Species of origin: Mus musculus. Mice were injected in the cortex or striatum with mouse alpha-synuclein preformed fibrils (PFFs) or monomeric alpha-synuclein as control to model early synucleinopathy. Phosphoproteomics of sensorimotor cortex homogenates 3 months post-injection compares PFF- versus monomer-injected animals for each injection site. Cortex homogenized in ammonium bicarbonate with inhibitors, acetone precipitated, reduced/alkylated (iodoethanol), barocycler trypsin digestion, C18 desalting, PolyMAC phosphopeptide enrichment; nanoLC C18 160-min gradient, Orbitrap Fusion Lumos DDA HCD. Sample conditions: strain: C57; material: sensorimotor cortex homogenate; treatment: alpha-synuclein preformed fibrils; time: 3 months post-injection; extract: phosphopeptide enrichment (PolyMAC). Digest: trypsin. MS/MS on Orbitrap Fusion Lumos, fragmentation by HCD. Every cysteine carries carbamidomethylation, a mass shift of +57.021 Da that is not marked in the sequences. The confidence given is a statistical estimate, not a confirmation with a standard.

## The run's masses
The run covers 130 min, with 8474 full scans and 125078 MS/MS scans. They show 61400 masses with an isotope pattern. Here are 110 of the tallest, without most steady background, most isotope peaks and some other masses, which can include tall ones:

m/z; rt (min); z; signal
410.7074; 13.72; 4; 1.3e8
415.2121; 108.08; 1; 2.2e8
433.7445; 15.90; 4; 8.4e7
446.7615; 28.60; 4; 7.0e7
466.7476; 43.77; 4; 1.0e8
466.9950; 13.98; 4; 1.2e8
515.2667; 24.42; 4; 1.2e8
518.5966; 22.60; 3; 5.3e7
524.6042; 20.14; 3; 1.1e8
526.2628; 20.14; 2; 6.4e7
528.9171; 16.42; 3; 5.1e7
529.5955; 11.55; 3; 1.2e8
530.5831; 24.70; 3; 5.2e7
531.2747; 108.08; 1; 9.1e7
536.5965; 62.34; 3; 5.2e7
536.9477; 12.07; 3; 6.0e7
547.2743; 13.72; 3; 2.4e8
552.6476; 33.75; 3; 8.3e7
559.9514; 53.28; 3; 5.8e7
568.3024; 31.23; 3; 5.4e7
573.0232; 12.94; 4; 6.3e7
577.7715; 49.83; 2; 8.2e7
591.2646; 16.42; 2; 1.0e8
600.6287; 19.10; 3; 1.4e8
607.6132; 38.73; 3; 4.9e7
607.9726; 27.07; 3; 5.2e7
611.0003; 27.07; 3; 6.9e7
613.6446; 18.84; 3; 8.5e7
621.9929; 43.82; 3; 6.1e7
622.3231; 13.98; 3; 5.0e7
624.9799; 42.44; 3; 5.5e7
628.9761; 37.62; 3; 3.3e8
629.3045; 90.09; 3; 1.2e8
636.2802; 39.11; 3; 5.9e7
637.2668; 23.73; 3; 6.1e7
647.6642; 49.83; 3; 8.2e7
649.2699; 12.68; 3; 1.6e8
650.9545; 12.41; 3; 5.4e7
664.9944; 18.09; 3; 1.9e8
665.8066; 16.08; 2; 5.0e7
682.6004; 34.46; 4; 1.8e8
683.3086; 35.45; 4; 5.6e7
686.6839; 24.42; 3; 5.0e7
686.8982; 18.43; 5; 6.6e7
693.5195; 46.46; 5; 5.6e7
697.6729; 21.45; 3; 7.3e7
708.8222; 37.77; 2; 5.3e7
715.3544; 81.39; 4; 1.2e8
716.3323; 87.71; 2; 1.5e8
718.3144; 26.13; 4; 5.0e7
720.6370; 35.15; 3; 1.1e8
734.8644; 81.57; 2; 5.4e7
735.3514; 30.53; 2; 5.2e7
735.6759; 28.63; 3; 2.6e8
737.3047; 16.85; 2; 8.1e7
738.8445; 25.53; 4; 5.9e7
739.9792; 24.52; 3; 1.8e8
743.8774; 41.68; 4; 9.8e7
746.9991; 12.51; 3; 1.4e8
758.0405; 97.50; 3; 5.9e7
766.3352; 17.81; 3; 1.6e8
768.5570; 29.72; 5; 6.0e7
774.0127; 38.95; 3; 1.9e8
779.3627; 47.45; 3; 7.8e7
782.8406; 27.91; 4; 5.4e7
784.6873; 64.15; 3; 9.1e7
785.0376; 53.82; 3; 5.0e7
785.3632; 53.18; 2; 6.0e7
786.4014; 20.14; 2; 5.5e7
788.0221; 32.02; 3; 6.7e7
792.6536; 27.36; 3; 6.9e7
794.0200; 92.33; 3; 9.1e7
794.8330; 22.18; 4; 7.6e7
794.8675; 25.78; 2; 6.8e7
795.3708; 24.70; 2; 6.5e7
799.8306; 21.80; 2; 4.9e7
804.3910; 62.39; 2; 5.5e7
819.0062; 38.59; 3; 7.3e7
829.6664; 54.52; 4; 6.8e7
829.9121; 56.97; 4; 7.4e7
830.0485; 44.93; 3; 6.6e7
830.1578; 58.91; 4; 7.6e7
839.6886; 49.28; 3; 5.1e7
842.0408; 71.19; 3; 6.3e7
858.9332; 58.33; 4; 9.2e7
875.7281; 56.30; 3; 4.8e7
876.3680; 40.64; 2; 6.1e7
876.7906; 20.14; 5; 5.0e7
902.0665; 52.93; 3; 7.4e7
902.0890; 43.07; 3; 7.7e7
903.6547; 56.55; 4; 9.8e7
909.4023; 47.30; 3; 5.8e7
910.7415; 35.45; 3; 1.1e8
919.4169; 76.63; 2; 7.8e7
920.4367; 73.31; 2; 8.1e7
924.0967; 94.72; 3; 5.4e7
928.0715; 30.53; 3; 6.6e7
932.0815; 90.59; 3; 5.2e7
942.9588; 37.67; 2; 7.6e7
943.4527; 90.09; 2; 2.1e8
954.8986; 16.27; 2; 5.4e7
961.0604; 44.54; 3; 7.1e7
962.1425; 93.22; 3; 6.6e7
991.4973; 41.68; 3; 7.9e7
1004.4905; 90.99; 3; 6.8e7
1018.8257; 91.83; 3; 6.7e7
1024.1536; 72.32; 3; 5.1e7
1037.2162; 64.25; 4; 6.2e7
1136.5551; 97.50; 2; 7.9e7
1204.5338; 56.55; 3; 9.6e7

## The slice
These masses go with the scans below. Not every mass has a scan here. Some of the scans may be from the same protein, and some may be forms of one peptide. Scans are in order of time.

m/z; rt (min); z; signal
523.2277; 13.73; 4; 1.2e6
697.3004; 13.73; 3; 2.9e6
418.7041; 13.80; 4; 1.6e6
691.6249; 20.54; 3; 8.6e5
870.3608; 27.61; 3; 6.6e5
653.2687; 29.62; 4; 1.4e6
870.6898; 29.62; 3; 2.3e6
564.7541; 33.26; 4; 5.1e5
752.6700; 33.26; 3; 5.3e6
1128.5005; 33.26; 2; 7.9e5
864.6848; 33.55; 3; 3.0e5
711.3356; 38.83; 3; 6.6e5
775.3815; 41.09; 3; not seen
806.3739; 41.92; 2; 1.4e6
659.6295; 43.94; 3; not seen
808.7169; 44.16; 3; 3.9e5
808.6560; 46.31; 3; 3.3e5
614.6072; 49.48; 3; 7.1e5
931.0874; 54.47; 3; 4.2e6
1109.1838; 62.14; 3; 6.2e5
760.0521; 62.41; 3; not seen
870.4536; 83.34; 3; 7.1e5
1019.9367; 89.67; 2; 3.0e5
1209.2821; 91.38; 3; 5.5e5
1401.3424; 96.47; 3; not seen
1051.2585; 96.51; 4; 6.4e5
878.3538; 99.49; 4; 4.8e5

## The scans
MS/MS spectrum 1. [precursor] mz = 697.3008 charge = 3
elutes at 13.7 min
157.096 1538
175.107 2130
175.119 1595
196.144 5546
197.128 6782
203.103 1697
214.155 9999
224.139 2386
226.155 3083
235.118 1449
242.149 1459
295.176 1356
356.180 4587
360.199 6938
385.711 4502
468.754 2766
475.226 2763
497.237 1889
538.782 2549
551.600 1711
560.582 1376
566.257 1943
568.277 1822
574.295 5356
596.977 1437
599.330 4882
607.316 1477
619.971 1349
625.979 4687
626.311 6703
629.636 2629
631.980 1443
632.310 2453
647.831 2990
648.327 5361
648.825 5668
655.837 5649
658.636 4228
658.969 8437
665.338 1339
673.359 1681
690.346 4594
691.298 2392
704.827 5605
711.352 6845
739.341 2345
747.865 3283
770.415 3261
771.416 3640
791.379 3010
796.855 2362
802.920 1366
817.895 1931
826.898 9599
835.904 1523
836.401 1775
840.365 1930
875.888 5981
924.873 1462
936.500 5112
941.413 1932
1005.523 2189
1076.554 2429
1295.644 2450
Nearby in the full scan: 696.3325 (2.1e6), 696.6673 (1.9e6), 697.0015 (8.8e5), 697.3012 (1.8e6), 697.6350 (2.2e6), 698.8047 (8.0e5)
Marked peaks: 175.119 [y1 +R], 360.199 [y3 +AN], 475.226 [y4 +D], 574.295 [y5 +V], 711.352 [y6 +H], 356.180 [y6^2+], 936.500 [y8 +PK], 468.754 [y8^2+], 704.827 [y12^2+], 924.873 [y16^2+], 242.149 [b2 +QI], 1005.523 [y9-H3PO4], 1076.554 [y10-H3PO4], 538.782 [y10-H3PO4^2+], 607.316 [y11-H3PO4^2+], 655.837 [y12-H3PO4^2+], 739.341 [y13-H3PO4^2+], 796.855 [y14-H3PO4^2+], 840.365 [y15-H3PO4^2+], 875.888 [y16-H3PO4^2+], 224.139 [b2-H2O], 295.176 [b3-H2O], 497.237 [b5-H2O], 214.155 [a2], 691.298 [prec-H2O^3+], 226.155 [internal PK], 235.118 [internal PH]
Proposed peptide: QIASDS(ph)PHAS(ph)PKHVDANR [near certain]
From: Protein TANC2 (Tanc2, A2A690)

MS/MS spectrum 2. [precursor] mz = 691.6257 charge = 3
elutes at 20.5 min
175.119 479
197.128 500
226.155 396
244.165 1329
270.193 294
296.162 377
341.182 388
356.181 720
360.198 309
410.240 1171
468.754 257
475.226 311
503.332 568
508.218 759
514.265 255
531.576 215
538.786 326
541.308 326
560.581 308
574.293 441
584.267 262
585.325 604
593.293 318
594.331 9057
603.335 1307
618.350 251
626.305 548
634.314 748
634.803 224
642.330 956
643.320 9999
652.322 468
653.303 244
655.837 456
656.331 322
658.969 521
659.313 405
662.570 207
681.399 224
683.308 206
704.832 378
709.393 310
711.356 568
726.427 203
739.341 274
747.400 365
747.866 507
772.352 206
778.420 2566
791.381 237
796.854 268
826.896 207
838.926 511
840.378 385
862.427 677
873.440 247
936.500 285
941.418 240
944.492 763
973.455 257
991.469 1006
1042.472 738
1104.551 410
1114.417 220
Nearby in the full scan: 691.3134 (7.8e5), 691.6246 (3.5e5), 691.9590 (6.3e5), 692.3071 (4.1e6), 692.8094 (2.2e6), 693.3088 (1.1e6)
Against scan 1, the neutral mass is about 17.03 Da lighter. The peaks in common include that scan's y3, y4, y5, y6, y6^2+, y8, y8^2+ and y12^2+.
Marked peaks: 175.119 [y1 +R], 360.198 [y3 +AN], 475.226 [y4 +D], 574.293 [y5 +V], 711.356 [y6 +H], 356.181 [y6^2+], 936.500 [y8 +PK], 468.754 [y8^2+], 704.832 [y12^2+], 296.162 [b3 +(pyro)-QIA], 538.786 [y10-H3PO4^2+], 655.837 [y12-H3PO4^2+], 739.341 [y13-H3PO4^2+], 796.854 [y14-H3PO4^2+], 840.378 [y15-H3PO4^2+], 197.128 [a2], 658.969 [prec-H3PO4^3+]
Proposed peptide: (pyro)-QIASDS(ph)PHAS(ph)PKHVDANR [very likely]
From: Protein TANC2 (Tanc2, A2A690)

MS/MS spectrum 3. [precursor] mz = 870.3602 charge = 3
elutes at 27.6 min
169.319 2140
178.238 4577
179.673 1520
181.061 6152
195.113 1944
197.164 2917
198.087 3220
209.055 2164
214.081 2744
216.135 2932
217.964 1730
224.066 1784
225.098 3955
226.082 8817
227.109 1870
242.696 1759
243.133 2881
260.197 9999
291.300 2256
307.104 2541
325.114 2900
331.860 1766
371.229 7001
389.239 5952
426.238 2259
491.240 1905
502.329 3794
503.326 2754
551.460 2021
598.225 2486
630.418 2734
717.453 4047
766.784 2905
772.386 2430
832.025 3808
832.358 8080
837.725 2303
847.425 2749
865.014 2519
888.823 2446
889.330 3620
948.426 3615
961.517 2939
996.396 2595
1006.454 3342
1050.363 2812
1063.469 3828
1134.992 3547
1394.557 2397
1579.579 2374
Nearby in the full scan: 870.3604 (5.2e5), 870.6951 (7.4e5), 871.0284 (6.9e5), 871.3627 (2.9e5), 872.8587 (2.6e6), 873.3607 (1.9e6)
Marked peaks: 260.197 [y2 +LK], 389.239 [y3 +E], 502.329 [y4 +I], 630.418 [y5 +K], 717.453 [y6 +S], 961.517 [y8 +ED], 371.229 [y3-H2O], 948.426 [y16-H3PO4^2+], 1134.992 [y20-H3PO4^2+], 225.098 [b2-H2O], 226.082 [b2-NH3], 598.225 [b6-H2O]
Proposed peptide: QNGSNDS(ph)DRYSDNDEDSKIELK [toss-up] / QNGSNDSDRYS(ph)DNDEDSKIELK [toss-up]
From: Lamina-associated polypeptide 2, isoforms beta/delta/epsilon/gamma (Tmpo, Q61029)

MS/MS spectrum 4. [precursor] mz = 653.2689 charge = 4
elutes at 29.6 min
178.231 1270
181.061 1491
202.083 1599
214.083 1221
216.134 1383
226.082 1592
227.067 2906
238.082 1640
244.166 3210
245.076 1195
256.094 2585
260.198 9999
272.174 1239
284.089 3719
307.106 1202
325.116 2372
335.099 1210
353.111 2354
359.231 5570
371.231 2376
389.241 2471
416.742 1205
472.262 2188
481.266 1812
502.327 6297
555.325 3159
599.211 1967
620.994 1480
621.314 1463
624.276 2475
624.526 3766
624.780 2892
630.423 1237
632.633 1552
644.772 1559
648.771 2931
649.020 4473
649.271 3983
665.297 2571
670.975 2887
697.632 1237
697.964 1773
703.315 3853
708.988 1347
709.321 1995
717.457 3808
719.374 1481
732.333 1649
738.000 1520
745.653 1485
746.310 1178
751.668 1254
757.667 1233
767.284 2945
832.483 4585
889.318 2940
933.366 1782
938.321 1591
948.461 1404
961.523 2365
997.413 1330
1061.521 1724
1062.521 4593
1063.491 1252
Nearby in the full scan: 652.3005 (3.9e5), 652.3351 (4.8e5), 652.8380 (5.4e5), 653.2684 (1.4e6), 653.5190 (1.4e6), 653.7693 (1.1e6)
Marked peaks: 260.198 [y2 +LK], 389.241 [y3 +E], 502.327 [y4 +I], 630.423 [y5 +K], 717.457 [y6 +S], 359.231 [y6^2+], 832.483 [y7 +D], 416.742 [y7^2+], 961.523 [y8 +E], 481.266 [y8^2+], 997.413 [y16^2+], 665.297 [y16^3+], 371.231 [y3-H2O], 472.262 [y8-H2O^2+], 226.082 [b2-H2O], 227.067 [b2-NH3], 284.089 [b3-NH3], 599.211 [b6-H2O], 648.771 [prec-H2O^4+], 649.020 [prec-NH3^4+], 202.083 [internal SN], 216.134 [internal SK], 245.076 [internal DE], 649.271 [prec-NH3^4+ iso1]
Proposed peptide: QN(deam)GSNDS(ph)DRYSDNDEDSKIELK [very likely]
From: Lamina-associated polypeptide 2, isoforms beta/delta/epsilon/gamma (Tmpo, Q61029)

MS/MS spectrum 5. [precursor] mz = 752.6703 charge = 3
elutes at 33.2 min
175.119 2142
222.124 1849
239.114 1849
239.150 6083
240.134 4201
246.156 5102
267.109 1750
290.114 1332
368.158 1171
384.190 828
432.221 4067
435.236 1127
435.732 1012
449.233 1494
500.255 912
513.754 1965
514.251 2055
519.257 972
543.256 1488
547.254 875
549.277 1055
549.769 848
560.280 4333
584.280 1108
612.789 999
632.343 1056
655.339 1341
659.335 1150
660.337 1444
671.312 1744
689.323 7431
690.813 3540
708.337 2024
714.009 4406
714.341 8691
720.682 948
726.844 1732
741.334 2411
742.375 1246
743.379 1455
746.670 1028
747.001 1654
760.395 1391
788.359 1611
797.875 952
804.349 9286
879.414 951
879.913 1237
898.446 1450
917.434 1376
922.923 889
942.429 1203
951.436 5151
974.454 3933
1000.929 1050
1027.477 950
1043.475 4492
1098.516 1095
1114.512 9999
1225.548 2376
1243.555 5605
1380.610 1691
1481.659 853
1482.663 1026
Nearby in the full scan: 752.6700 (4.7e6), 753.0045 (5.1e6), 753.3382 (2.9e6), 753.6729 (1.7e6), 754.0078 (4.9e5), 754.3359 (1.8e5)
Marked peaks: 175.119 [y1 +R], 246.156 [y2 +A], 432.221 [y4 +GE], 560.280 [y5 +Q], 689.323 [y6 +E], 804.349 [y7 +D], 917.434 [y8 +L], 974.454 [y9 +G], 543.256 [y5-NH3], 671.312 [y6-H2O], 1043.475 [y10-H3PO4], 1114.512 [y11-H3PO4], 1243.555 [y12-H3PO4], 1380.610 [y13-H3PO4], 690.813 [y13-H3PO4^2+], 1481.659 [y14-H3PO4], 741.334 [y14-H3PO4^2+], 797.875 [y15-H3PO4^2+], 879.414 [y16-H3PO4^2+], 922.923 [y17-H3PO4^2+], 951.436 [y18-H3PO4^2+], 239.150 [b2-H2O], 240.134 [b2-NH3], 384.190 [b4-NH3], 547.254 [b5-NH3], 660.337 [b6-NH3], 760.395 [b7-H2O], 898.446 [b8-NH3], 449.233 [b8-H2O^2+], 1027.477 [b9-NH3], 513.754 [b9-H2O^2+], 514.251 [b9-NH3^2+], 1098.516 [b10-NH3], 549.277 [b10-H2O^2+], 549.769 [b10-NH3^2+], 746.670 [prec-H2O^3+], 747.001 [prec-NH3^3+], 239.114 [internal TH], 267.109 [internal HE], 368.158 [internal THE], 879.913 [y16-H3PO4^2+ iso1], 1482.663 [y14-H3PO4 iso1]
Proposed peptide: QKGSYLTHEAS(ph)GLDEQGEAR [near certain]
From: Cell adhesion molecule 4 (Cadm4, Q8R464)

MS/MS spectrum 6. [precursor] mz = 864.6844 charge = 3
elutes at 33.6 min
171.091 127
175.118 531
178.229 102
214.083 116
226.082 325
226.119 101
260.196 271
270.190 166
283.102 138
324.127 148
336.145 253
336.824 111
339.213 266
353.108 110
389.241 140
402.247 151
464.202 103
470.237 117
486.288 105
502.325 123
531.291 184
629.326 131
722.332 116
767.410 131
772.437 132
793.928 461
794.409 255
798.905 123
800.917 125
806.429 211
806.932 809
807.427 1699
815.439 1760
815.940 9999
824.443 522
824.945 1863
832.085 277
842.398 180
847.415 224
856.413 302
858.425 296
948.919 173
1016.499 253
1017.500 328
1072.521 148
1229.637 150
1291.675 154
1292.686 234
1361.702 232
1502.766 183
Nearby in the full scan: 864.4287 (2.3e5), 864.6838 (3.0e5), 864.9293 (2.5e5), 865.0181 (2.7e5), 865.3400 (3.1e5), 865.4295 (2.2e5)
Marked peaks: 260.196 [y2 +LK], 389.241 [y3 +E], 502.325 [y4 +I], 856.413 [y14^2+], 226.082 [b2 +(pyro)-QN], 283.102 [b3 +G], 815.439 [y7-NH3], 847.415 [y14-H2O^2+], 353.108 [b4-NH3]
Proposed peptide: (pyro)-QNGSNDS(ph)DRYSDNDEDSKIELK [long shot] / (pyro)-QNGSNDSDRYSDNDEDS(ph)KIELK [long shot] / (pyro)-QNGSNDSDRYS(ph)DNDEDSKIELK [long shot] / (pyro)-QNGS(ph)NDSDRYSDNDEDSKIELK [long shot]
From: Lamina-associated polypeptide 2, isoforms beta/delta/epsilon/gamma (Tmpo, Q61029)

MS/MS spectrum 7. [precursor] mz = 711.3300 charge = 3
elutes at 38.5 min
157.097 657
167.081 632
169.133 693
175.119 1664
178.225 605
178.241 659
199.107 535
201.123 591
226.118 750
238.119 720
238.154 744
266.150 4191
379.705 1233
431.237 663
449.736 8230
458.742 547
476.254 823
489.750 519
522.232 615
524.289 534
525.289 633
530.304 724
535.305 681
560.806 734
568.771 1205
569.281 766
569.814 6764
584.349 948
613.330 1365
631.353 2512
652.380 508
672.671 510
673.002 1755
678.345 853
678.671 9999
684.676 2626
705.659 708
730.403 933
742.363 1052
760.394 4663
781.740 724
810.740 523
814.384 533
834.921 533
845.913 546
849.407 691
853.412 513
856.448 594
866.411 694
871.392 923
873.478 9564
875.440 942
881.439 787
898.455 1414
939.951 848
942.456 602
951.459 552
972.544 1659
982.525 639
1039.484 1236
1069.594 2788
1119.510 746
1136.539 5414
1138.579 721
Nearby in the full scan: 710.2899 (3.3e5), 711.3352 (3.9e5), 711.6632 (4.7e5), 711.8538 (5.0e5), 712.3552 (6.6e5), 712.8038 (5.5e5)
Marked peaks: 175.119 [y1 +R], 871.392 [y7], 1039.484 [y9 +PA], 1136.539 [y10 +P], 568.771 [y10^2+], 379.705 [b6^2+], 1119.510 [y10-NH3], 898.455 [b8-H3PO4], 449.736 [b8-H3PO4^2+], 678.671 [prec-H3PO4^3+], 705.659 [prec-NH3^3+], 266.150 [internal PPA]
Proposed peptide: RGPQYRAS(ph)PPAESMSVYR [very likely]
From: Protein TANC2 (Tanc2, A2A690)

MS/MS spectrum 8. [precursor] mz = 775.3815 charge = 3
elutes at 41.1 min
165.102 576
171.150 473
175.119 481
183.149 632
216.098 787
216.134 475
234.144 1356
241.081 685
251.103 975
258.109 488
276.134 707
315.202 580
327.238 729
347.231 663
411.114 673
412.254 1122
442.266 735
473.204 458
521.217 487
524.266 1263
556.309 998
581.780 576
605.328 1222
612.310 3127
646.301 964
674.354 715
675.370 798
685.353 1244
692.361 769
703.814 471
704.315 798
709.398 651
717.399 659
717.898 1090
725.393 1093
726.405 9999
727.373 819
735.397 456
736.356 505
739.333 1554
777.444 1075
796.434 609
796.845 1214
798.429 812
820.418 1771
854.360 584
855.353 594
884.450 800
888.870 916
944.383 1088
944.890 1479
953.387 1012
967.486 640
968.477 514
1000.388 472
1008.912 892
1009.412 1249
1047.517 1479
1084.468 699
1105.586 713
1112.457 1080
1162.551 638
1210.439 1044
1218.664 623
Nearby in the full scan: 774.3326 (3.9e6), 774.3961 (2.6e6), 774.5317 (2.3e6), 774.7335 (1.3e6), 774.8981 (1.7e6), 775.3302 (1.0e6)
Marked peaks: 234.144 [y2 +SK], 612.310 [y6], 725.393 [y7 +L], 796.434 [y8 +A], 473.204 [b5], 685.353 [b7 +IV], 798.429 [b8 +I], 968.477 [b19-H2O^2+], 216.134 [a2]
Proposed peptide: KDDGGIVICEAQNQALPSGHSK [very likely]
From: Cell adhesion molecule 4 (Cadm4, Q8R464)

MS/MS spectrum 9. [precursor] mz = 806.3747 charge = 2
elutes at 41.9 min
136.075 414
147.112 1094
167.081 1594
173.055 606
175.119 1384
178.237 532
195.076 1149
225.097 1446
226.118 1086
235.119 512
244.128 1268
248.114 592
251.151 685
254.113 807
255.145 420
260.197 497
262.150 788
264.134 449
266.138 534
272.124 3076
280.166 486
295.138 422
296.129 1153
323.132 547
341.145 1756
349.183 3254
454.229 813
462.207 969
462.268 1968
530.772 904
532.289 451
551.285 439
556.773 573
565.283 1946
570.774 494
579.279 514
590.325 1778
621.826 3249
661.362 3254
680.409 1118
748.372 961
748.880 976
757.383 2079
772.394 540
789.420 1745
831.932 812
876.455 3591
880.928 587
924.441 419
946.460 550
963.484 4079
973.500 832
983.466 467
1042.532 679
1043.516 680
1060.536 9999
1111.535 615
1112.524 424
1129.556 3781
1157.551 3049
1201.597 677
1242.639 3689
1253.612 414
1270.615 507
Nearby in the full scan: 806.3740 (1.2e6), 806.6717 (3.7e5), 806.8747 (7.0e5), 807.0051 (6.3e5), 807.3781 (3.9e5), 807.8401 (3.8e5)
Marked peaks: 175.119 [y1 +R], 262.150 [y2 +S], 349.183 [y3 +S], 462.268 [y4 +L], 590.325 [y5 +Q], 661.362 [y6 +A], 789.420 [y7 +Q], 876.455 [y8 +S], 963.484 [y9 +S], 1060.536 [y10 +P], 530.772 [y10^2+], 173.055 [b2 +DG], 272.124 [b3 +V], 772.394 [y7-NH3], 946.460 [y9-NH3], 1042.532 [y10-H2O], 1043.516 [y10-NH3], 1129.556 [y11-H3PO4], 565.283 [y11-H3PO4^2+], 1242.639 [y12-H3PO4], 621.826 [y12-H3PO4^2+], 254.113 [b3-H2O], 454.229 [b5-H3PO4], 551.285 [b6-H3PO4], 924.441 [b10-H3PO4], 244.128 [a3], 757.383 [prec-H3PO4^2+]
Proposed peptide: DGVLS(ph)PSSQAQLSSR [near certain]
From: Ubiquitin-conjugating enzyme E2 variant 3 (Uevld, Q3U1V6)

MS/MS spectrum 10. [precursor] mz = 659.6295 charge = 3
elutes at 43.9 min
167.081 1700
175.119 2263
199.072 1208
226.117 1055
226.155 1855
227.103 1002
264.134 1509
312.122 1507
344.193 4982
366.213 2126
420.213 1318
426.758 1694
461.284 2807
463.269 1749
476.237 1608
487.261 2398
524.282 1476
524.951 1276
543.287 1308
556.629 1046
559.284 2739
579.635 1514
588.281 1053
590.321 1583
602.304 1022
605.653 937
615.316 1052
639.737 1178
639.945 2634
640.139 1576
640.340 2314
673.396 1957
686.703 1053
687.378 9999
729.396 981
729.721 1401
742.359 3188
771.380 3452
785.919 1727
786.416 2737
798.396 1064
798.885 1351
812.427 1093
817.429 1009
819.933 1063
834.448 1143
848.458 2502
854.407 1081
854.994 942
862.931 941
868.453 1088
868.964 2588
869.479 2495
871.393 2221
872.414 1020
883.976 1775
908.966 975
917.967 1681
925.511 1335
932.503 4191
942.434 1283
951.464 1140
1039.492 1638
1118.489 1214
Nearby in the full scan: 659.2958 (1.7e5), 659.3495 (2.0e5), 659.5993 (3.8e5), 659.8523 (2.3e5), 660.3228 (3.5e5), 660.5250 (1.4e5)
Marked peaks: 175.119 [y1 +R], 524.282 [y4 +SVY], 742.359 [y6 +SM], 871.393 [y7 +E], 942.434 [y8 +A], 1039.492 [y9 +P], 602.304 [b5], 420.213 [b8-H3PO4^2+]
Proposed peptide: GPQYRAS(ph)PPAESMSVYR at M+1 [very likely]
From: Protein TANC2 (Tanc2, A2A690)

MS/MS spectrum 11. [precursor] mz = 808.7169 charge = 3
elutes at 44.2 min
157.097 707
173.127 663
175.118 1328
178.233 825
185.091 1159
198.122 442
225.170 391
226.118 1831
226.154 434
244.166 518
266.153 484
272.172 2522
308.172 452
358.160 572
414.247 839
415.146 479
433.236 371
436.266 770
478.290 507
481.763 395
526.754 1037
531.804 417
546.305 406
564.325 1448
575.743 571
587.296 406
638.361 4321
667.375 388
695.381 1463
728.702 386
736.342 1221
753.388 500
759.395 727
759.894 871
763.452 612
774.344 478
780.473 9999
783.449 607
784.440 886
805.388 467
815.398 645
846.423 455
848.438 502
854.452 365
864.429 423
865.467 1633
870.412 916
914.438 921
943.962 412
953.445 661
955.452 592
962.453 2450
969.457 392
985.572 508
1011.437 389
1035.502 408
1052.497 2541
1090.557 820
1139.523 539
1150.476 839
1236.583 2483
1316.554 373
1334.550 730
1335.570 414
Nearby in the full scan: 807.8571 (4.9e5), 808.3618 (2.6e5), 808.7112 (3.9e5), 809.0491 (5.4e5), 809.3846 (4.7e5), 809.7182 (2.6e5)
Marked peaks: 175.118 [y1 +R], 272.172 [y2 +P], 736.342 [y6], 1150.476 [y10], 575.743 [y10^2+], 1334.550 [y12 +PS], 308.172 [b3 +GLH], 436.266 [b4 +K], 564.325 [b5 +Q], 865.467 [b8 +PGF], 433.236 [b8^2+], 481.763 [b9^2+ +P], 638.361 [y6-H3PO4], 753.388 [y7-H3PO4], 955.452 [y9-H3PO4], 1052.497 [y10-H3PO4], 526.754 [y10-H3PO4^2+], 1139.523 [y11-H3PO4], 1236.583 [y12-H3PO4], 1316.554 [y12-H2O], 848.438 [b8-NH3], 157.097 [internal PS-CO], 185.091 [internal PS], 198.122 [internal QP-CO], 226.118 [internal QP], 415.146 [internal PSDD]
Proposed peptide: GLHKQPGFPQPSPSDDPSLS(ph)PR [likely] / GLHKQPGFPQPSPSDDPS(ph)LSPR [long shot]
From: Protein phosphatase 1 regulatory subunit 14A (Ppp1r14a, Q91VC7)

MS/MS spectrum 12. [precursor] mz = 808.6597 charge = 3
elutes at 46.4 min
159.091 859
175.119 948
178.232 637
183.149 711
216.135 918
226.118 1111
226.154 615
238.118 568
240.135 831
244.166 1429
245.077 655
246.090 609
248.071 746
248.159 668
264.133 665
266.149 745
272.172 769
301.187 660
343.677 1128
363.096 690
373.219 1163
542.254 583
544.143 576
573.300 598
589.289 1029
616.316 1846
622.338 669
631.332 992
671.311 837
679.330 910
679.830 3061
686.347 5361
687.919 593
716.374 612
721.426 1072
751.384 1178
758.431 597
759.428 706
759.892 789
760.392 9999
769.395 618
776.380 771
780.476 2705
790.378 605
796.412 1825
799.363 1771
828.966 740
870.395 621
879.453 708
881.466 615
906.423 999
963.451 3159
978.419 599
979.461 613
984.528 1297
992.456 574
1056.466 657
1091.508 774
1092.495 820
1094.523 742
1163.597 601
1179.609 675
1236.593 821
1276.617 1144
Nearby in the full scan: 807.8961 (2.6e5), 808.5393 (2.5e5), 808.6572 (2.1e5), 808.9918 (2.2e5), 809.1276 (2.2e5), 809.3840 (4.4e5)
Marked peaks: 175.119 [y1 +R], 373.219 [y3 +PT], 589.289 [y5 +SE], 686.347 [y6 +P], 343.677 [y6^2+], 906.423 [y8 +GY], 963.451 [y9 +G], 1091.508 [y10 +Q], 248.071 [b2 +SC], 363.096 [b3 +D], 679.830 [y13-H3PO4^2+]
Proposed peptide: SCDELS(ph)PVS(ph)PTQGGYPSEPTR [likely] / SCDELS(ph)PVSPT(ph)QGGYPSEPTR [long shot]
From: Protein TANC2 (Tanc2, A2A690)

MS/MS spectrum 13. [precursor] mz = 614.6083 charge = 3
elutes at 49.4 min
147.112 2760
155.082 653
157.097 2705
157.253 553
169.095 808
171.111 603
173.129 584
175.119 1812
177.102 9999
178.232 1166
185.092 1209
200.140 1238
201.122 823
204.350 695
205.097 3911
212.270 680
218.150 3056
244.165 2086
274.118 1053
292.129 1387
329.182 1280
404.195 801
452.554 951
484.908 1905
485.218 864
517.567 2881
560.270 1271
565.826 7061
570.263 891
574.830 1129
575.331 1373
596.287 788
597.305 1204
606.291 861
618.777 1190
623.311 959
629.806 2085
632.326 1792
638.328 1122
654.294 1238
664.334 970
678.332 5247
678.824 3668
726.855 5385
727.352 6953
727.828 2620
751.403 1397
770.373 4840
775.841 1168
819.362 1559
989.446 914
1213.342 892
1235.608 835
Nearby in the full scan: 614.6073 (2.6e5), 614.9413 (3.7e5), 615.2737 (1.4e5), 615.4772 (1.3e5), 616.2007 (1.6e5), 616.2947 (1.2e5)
Marked peaks: 147.112 [y1 +K], 218.150 [y2 +A], 623.311 [y5 +FEE], 775.841 [y12^2+], 517.567 [y12^3+], 819.362 [y13^2+ +S], 205.097 [b2 +GF], 292.129 [b3 +S], 200.140 [y2-H2O], 201.122 [y2-NH3], 329.182 [y3-H2O], 629.806 [y10-H3PO4^2+], 678.332 [y11-H3PO4^2+], 726.855 [y12-H3PO4^2+], 770.373 [y13-H3PO4^2+], 274.118 [b3-H2O], 177.102 [a2], 157.097 [internal SP-CO], 185.092 [internal SP], 664.334 [internal PHRIC], 727.352 [y12-H3PO4^2+ iso1]
Proposed peptide: GFSPPHRICS(ph)FEEAK [near certain]
From: Serine/threonine-protein phosphatase 2B catalytic subunit beta isoform (Ppp3cb, P48453)

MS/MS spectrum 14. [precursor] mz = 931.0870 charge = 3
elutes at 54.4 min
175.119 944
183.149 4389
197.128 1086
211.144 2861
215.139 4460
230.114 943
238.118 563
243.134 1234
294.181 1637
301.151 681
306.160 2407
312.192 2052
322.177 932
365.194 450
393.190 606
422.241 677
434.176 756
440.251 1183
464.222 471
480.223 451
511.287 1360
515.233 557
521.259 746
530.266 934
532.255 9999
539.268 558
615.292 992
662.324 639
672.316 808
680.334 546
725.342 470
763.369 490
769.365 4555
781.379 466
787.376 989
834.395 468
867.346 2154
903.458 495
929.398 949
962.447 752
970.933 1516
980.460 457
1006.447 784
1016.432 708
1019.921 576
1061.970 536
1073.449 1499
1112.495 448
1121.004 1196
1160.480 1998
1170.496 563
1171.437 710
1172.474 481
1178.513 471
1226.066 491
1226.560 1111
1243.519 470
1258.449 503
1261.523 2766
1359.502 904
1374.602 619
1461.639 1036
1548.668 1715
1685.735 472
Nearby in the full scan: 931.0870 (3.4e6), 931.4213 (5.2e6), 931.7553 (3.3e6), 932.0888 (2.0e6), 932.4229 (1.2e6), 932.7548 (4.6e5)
Marked peaks: 175.119 [y1 +R], 306.160 [y2 +M], 532.255 [y4 +PE], 867.346 [y7 +PGT(ph)], 434.176 [y7^2+], 1171.437 [y10 +GSC], 1359.502 [y12 +TS], 1019.921 [y19^2+], 243.134 [b2 +EL], 515.233 [y4-NH3], 615.292 [y5-H3PO4], 672.316 [y6-H3PO4], 769.365 [y7-H3PO4], 929.398 [y8-H3PO4], 1016.432 [y9-H3PO4], 1073.449 [y10-H3PO4], 1160.480 [y11-H3PO4], 1261.523 [y12-H3PO4], 1461.639 [y14-H3PO4], 1548.668 [y15-H3PO4], 1685.735 [y16-H3PO4], 970.933 [y19-H3PO4^2+], 1006.447 [y20-H3PO4^2+], 1121.004 [y22-H3PO4^2+], 1226.066 [y24-H3PO4^2+], 322.177 [b3-H2O], 215.139 [a2], 312.192 [a3], 183.149 [internal LP-CO], 211.144 [internal LP], 230.114 [internal TQ], 301.151 [internal TQA], 393.190 [internal PSAH], 440.251 [internal PLTQ], 480.223 [internal PSAHS], 511.287 [internal PLTQA], 1226.560 [y24-H3PO4^2+ iso1]
Proposed peptide: ELPLTQAPSAHSSITSGSCPGT(ph)PEMR [near certain]
From: Protein TANC2 (Tanc2, A2A690)

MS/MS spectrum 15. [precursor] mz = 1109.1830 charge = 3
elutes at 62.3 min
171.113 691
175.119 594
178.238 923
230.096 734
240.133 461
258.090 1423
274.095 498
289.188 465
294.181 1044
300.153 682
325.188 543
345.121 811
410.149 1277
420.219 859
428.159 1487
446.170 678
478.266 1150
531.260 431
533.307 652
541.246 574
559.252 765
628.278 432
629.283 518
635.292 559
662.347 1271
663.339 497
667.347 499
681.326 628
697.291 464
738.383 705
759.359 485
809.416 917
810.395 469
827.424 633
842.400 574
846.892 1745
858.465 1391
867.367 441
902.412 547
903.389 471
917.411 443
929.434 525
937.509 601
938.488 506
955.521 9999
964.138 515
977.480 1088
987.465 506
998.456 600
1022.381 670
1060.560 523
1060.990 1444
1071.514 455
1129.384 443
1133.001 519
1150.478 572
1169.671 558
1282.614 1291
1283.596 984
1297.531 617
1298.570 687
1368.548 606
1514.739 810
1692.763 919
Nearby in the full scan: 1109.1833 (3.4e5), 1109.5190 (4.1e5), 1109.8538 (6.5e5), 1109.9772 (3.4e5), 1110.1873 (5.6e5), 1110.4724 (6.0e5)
Marked peaks: 289.188 [y3 +AAK], 662.347 [y7], 858.465 [y9 +PV], 955.521 [y10 +P], 478.266 [y10^2+], 1169.671 [y12 +TL], 759.359 [b7], 937.509 [y10-H2O], 938.488 [y10-NH3], 628.278 [b6-H2O], 842.400 [b8-H2O], 929.434 [b9-H2O], 294.181 [internal PPV], 345.121 [internal SPC], 446.170 [internal PCST], 559.252 [internal PCSTL]
Proposed peptide: ISPCSTLTSSTASPPASS(ph)PCSTLPPVSTNAAAK [long shot] / ISPCSTLTSSTAS(ph)PPASSPCSTLPPVSTNAAAK [long shot] / ISPCSTLTSSTASPPASSPCS(ph)TLPPVSTNAAAK [long shot]
From: Protein TANC2 (Tanc2, A2A690), if the peptide is right

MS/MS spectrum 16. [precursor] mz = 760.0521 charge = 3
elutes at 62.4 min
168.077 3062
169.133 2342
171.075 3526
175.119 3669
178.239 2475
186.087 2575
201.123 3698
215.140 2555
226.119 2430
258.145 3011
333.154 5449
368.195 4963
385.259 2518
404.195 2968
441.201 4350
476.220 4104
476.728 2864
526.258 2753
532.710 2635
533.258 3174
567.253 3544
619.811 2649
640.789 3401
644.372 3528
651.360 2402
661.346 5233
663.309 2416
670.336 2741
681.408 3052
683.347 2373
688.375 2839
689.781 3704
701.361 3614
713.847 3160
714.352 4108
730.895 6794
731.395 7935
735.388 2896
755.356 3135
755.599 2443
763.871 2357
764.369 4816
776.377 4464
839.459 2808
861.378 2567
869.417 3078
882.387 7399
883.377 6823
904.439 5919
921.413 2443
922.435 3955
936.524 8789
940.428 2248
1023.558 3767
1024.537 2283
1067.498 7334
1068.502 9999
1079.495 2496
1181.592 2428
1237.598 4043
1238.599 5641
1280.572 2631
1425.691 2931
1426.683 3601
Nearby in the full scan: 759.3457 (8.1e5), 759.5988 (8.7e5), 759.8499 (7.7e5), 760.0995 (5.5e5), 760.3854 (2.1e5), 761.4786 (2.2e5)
Marked peaks: 175.119 [y1 +R], 385.259 [y3 +LP], 681.408 [y6 +PQA], 936.524 [y9 +PGT], 1023.558 [y10 +S], 730.895 [y15^2+], 731.395 [y15^2+ iso1]
Proposed peptide: SS(ph)PPAPSLPPGSVSPGTPQALPR at M+1 [toss-up] / SSPPAPS(ph)LPPGSVSPGTPQALPR at M+1 [long shot] / S(ph)SPPAPSLPPGSVSPGTPQALPR at M+1 [long shot]
From: SH3 domain-binding protein 1 (Sh3bp1, P55194)

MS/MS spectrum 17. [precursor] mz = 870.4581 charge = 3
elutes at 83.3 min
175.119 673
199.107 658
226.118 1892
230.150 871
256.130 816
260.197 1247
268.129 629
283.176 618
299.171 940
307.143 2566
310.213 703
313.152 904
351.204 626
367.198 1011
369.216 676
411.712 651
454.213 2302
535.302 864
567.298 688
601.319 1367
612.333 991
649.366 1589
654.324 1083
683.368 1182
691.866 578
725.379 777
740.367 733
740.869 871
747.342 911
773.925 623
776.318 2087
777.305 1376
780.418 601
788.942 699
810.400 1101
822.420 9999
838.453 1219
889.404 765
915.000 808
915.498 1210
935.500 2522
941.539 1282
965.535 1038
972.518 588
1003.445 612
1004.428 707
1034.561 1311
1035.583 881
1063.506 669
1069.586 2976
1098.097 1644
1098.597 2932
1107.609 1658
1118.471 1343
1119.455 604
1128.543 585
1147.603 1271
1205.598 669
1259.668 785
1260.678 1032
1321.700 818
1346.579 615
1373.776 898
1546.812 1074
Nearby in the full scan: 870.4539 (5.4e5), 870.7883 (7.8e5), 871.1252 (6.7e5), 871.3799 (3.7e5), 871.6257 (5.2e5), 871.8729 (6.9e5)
Marked peaks: 307.143 [y2 +CK], 454.213 [y3 +F], 567.298 [y4 +L], 654.324 [y5 +S], 725.379 [y6 +A], 822.420 [y7 +P], 411.712 [y7^2+], 935.500 [y8 +I], 1034.561 [y9 +V], 1321.700 [y12 +SSL], 1546.812 [y14 +PQ], 773.925 [y14^2+], 915.000 [y17^2+ +PGK], 1063.506 [b10], 1098.097 [y21-H3PO4^2+], 299.171 [b3-H2O], 199.107 [b4-NH3^2+], 683.368 [b7-H3PO4], 780.418 [b8-H3PO4], 965.535 [b10-H3PO4], 788.942 [b16-H3PO4^2+], 1069.586 [b21-H2O^2+], 226.118 [internal PQ], 230.150 [internal TK], 256.130 [internal PAS], 283.176 [internal PGK], 310.213 [internal VIP], 313.152 [internal PQS], 612.333 [internal PQSSLV], 915.498 [y17^2+ iso1], 1098.597 [y21-H3PO4^2+ iso1]
Proposed peptide: STKPSLS(ph)PGKPQSSLVIPASLFCK [likely] / STKPS(ph)LSPGKPQSSLVIPASLFCK [long shot]
From: Guanylate cyclase soluble subunit alpha-1 (Gucy1a1, Q9ERL9)

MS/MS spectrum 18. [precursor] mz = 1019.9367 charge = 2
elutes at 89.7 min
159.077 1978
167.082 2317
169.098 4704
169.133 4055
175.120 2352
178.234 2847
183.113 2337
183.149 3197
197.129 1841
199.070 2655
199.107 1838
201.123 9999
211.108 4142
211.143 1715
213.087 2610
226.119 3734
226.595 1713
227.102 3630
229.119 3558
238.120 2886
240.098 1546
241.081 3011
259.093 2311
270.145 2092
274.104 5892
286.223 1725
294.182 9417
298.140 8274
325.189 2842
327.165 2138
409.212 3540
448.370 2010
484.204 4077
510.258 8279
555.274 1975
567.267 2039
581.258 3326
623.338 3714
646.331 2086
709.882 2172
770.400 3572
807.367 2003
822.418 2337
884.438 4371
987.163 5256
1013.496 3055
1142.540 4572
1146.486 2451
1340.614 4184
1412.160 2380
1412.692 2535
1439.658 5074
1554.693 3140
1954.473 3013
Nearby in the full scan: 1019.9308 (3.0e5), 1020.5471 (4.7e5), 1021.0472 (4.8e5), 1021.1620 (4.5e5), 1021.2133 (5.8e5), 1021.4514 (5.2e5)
Marked peaks: 294.182 [y2 +FK], 409.212 [y3 +D], 510.258 [y4 +T], 623.338 [y5 +L], 770.400 [y6 +F], 884.438 [y7 +N], 1013.496 [y8 +E], 1142.540 [y9 +E], 229.119 [b2 +EV], 1340.614 [y11-H3PO4], 1439.658 [y12-H3PO4], 1554.693 [y13-H3PO4], 211.108 [b2-H2O], 298.140 [b3-H2O], 484.204 [b5-H2O], 201.123 [a2], 159.077 [internal SA], 241.081 [internal EE-H2O], 259.093 [internal EE], 274.104 [internal SAD]
Proposed peptide: EVSADVS(ph)EEENFLTDFK [near certain]
From: Receptor-type tyrosine-protein phosphatase zeta (Ptprz1, B9EKR1)

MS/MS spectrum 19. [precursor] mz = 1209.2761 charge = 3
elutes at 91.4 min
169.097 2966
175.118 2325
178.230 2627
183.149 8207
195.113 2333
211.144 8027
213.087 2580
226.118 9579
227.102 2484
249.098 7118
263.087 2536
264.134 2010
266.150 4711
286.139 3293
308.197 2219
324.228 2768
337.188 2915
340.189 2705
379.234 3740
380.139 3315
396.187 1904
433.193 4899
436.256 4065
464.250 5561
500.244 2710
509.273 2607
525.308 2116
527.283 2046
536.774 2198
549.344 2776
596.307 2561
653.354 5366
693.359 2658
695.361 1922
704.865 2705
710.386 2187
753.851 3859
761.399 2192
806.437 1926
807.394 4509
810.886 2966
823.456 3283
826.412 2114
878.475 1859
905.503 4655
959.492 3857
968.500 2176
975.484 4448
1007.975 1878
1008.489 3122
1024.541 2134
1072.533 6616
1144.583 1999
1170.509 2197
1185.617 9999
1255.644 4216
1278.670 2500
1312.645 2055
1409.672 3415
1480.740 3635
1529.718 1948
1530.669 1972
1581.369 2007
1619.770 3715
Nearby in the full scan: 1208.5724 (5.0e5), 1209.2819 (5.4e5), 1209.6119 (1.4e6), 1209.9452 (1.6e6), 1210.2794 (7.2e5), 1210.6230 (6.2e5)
Marked peaks: 263.087 [y2 +DE], 433.193 [y4 +LG], 1255.644 [y12], 211.144 [b2 +LP], 308.197 [b3 +P], 379.234 [b4 +A], 905.503 [b8], 1619.770 [b16], 1185.617 [b12-H3PO4], 761.399 [b16-H3PO4^2+], 1007.975 [b21-H2O^2+], 1024.541 [b22-H3PO4^2+], 183.149 [a2], 266.150 [internal PPA], 286.139 [internal LGD], 324.228 [internal PIL], 337.188 [internal PPAA], 436.256 [internal LPQP], 527.283 [internal PASASL], 695.361 [internal PAPCIR]
Proposed peptide: LPPAPCIRPGGS(ph)PPAAPASASLPQPILSNQGILGDE [very likely]
From: a variant or close relative of Nischarin (Nisch, Q80TM9)

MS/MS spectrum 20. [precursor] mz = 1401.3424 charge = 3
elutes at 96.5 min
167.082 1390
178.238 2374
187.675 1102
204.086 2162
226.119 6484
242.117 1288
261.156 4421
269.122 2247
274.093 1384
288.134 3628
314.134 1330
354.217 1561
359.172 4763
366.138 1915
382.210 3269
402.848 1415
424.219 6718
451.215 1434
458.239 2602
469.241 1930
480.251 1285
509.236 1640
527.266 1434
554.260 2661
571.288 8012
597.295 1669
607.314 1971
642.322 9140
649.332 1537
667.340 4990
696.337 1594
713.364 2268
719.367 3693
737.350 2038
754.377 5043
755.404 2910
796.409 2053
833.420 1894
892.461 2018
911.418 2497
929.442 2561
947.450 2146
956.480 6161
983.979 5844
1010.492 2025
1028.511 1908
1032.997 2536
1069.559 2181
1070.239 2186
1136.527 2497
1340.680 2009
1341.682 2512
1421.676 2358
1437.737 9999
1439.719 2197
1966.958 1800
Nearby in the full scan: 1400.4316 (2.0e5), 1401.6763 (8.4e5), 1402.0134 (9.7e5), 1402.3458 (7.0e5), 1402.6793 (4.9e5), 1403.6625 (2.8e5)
Marked peaks: 261.156 [y2 +NK], 424.219 [y3 +Y], 571.288 [y4 +F], 642.322 [y5 +A], 755.404 [y6 +I], 956.480 [y8 +SN], 1069.559 [y9 +I], 1340.680 [y12 +PSS], 1437.737 [y13 +P], 719.367 [y13^2+], 288.134 [b2 +TW], 359.172 [b3 +A], 458.239 [b4 +V], 947.450 [b9], 554.260 [y4-NH3], 911.418 [y16-NH3^2+], 1966.958 [y18-H3PO4], 983.979 [y18-H3PO4^2+], 1136.527 [y20-H2O^2+], 527.266 [b5-H2O], 713.364 [b7-H2O], 929.442 [b9-H2O], 1028.511 [b10-H2O], 226.119 [internal PQ], 269.122 [internal PGN], 314.134 [internal PES], 382.210 [internal PGNL], 1341.682 [y12 iso1]
Proposed peptide: TWAVSSVDTVLSPTSPGNLPQPESFS(ph)PPSSISNIAFYNK [toss-up] / TWAVSSVDTVLSPTSPGNLPQPES(ph)FSPPSSISNIAFYNK [long shot] / TWAVSSVDTVLS(ph)PTSPGNLPQPESFSPPSSISNIAFYNK [long shot]
From: Protein TANC2 (Tanc2, A2A690)

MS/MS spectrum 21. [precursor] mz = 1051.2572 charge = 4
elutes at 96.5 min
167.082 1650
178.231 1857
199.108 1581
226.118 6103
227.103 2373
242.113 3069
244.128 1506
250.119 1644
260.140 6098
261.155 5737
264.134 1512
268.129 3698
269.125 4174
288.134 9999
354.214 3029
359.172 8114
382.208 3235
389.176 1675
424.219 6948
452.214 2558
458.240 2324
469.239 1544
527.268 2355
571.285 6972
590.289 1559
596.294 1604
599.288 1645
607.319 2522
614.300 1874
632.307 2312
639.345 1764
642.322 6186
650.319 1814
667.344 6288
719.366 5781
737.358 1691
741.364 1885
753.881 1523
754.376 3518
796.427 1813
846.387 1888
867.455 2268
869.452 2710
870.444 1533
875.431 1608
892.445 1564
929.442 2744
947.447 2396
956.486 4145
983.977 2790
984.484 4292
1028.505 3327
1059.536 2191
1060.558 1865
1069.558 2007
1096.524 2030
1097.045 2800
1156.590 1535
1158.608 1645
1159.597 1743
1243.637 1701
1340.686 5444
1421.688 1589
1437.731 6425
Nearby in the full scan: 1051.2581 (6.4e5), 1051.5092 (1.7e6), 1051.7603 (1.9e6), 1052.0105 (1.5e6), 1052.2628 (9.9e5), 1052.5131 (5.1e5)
Marked peaks: 261.155 [y2 +NK], 424.219 [y3 +Y], 571.285 [y4 +F], 642.322 [y5 +A], 869.452 [y7 +NI], 956.486 [y8 +S], 1069.558 [y9 +I], 1156.590 [y10 +S], 1243.637 [y11 +S], 1340.686 [y12 +P], 1437.731 [y13 +P], 719.366 [y13^2+], 288.134 [b2 +TW], 359.172 [b3 +A], 458.240 [b4 +V], 632.307 [b6 +SS], 846.387 [b8 +VD], 947.447 [b9 +T], 1159.597 [b11 +VL], 244.128 [y2-NH3], 753.881 [y14-H3PO4^2+], 983.977 [y18-H3PO4^2+], 1096.524 [y20-H3PO4^2+], 527.268 [b5-H2O], 614.300 [b6-H2O], 929.442 [b9-H2O], 1028.505 [b10-H2O], 260.140 [a2], 199.108 [internal PT], 226.118 [internal PQ], 227.103 [internal PE], 242.113 [internal SPG], 269.125 [internal PGN], 382.208 [internal PGNL], 452.214 [internal PQPE], 607.319 [internal PGNLPQ], 984.484 [y18-H3PO4^2+ iso1]
Proposed peptide: TWAVSSVDTVLSPTSPGNLPQPESFS(ph)PPSSISNIAFYNK [very likely] / TWAVSSVDTVLSPTSPGNLPQPES(ph)FSPPSSISNIAFYNK [long shot]
From: Protein TANC2 (Tanc2, A2A690)

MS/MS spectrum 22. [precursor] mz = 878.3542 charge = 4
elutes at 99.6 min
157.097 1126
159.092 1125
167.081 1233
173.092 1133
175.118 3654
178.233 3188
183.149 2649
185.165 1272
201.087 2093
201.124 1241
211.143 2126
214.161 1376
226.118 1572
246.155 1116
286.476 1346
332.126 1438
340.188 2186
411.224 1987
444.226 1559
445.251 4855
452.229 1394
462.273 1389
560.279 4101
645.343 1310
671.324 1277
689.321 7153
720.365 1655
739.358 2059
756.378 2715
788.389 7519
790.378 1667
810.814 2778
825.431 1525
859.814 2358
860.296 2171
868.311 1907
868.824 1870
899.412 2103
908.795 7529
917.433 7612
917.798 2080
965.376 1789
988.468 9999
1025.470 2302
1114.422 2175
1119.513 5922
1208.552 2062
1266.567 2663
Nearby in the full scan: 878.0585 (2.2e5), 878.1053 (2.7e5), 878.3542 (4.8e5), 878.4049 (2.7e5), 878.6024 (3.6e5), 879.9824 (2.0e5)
Marked peaks: 175.118 [y1 +R], 246.155 [y2 +A], 445.251 [y4 +QA], 560.279 [y5 +D], 689.321 [y6 +E], 788.389 [y7 +V], 917.433 [y8 +E], 988.468 [y9 +A], 1119.513 [y10 +M], 1266.567 [y11 +F], 790.378 [y14^2+ +LEA], 756.378 [b6], 739.358 [b6-NH3], 868.311 [b15-H3PO4^2+], 908.795 [b15-NH3^2+], 173.092 [internal EA-CO], 183.149 [internal PL-CO], 201.087 [internal EA], 211.143 [internal PL], 332.126 [internal MAE], 340.188 [internal PLE], 411.224 [internal PLEA]
Proposed peptide: QQFHSKPADS(ph)DS(ph)DDDPLEAFMAEVEDQAAR at M+1 [likely] / QQFHS(ph)KPADS(ph)DSDDDPLEAFMAEVEDQAAR at M+1 [long shot] / QQFHS(ph)KPADSDS(ph)DDDPLEAFMAEVEDQAAR at M+1 [long shot]
From: ATP-dependent RNA helicase DDX42 (Ddx42, Q810A7)

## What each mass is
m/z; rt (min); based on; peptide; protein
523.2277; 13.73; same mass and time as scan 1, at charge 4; QIASDS(ph)PHAS(ph)PKHVDANR; Tanc2
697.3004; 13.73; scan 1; QIASDS(ph)PHAS(ph)PKHVDANR; Tanc2
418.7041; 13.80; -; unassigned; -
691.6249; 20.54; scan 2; (pyro)-QIASDS(ph)PHAS(ph)PKHVDANR; Tanc2
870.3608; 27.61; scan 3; QNGSNDS(ph)DRYSDNDEDSKIELK (site uncertain); Tmpo
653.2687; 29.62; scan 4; QN(deam)GSNDS(ph)DRYSDNDEDSKIELK; Tmpo
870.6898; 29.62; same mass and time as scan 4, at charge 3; QN(deam)GSNDS(ph)DRYSDNDEDSKIELK; Tmpo
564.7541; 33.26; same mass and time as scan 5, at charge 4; QKGSYLTHEAS(ph)GLDEQGEAR; Cadm4
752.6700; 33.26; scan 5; QKGSYLTHEAS(ph)GLDEQGEAR; Cadm4
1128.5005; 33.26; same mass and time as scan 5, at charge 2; QKGSYLTHEAS(ph)GLDEQGEAR; Cadm4
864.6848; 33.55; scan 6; (pyro)-QNGSNDS(ph)DRYSDNDEDSKIELK (site uncertain); Tmpo
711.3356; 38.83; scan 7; RGPQYRAS(ph)PPAESMSVYR; Tanc2
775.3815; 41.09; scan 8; KDDGGIVICEAQNQALPSGHSK; Cadm4
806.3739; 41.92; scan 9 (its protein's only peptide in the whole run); DGVLS(ph)PSSQAQLSSR; Uevld (rests on one peptide)
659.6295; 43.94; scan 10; GPQYRAS(ph)PPAESMSVYR at M+1; Tanc2
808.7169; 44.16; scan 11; GLHKQPGFPQPSPSDDPSLS(ph)PR (site uncertain); Ppp1r14a
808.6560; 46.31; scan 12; SCDELS(ph)PVS(ph)PTQGGYPSEPTR (site uncertain); Tanc2
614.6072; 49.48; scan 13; GFSPPHRICS(ph)FEEAK; Ppp3cb
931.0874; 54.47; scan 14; ELPLTQAPSAHSSITSGSCPGT(ph)PEMR; Tanc2
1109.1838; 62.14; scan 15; ISPCSTLTSSTASPPASS(ph)PCSTLPPVSTNAAAK (only a guess); Tanc2, if the peptide is right
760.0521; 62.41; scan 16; SS(ph)PPAPSLPPGSVSPGTPQALPR at M+1 (site uncertain); Sh3bp1
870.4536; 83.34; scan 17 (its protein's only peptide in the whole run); STKPSLS(ph)PGKPQSSLVIPASLFCK (site uncertain); Gucy1a1 (rests on one peptide)
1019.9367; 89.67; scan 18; EVSADVS(ph)EEENFLTDFK; Ptprz1
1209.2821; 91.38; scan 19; LPPAPCIRPGGS(ph)PPAAPASASLPQPILSNQGILGDE; a variant or close relative of Nisch
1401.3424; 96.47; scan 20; TWAVSSVDTVLSPTSPGNLPQPESFS(ph)PPSSISNIAFYNK (site uncertain); Tanc2
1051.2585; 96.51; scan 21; TWAVSSVDTVLSPTSPGNLPQPESFS(ph)PPSSISNIAFYNK (site uncertain); Tanc2
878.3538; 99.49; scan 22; QQFHSKPADS(ph)DS(ph)DDDPLEAFMAEVEDQAAR at M+1 (site uncertain); Ddx42

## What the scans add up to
- Scans 1, 2, 7, 10, 12, 14, 20 and 21: 6 peptides of Protein TANC2 (Tanc2, A2A690). These scans cover residues 395-438, 1542-1559, 1823-1843 and 1871-1909 of its 1994 residues. Scan 15 may belong here too.
- Scans 5 and 8: 2 peptides of Cell adhesion molecule 4 (Cadm4, Q8R464). These scans cover residues 191-212 and 351-370 of its 388 residues.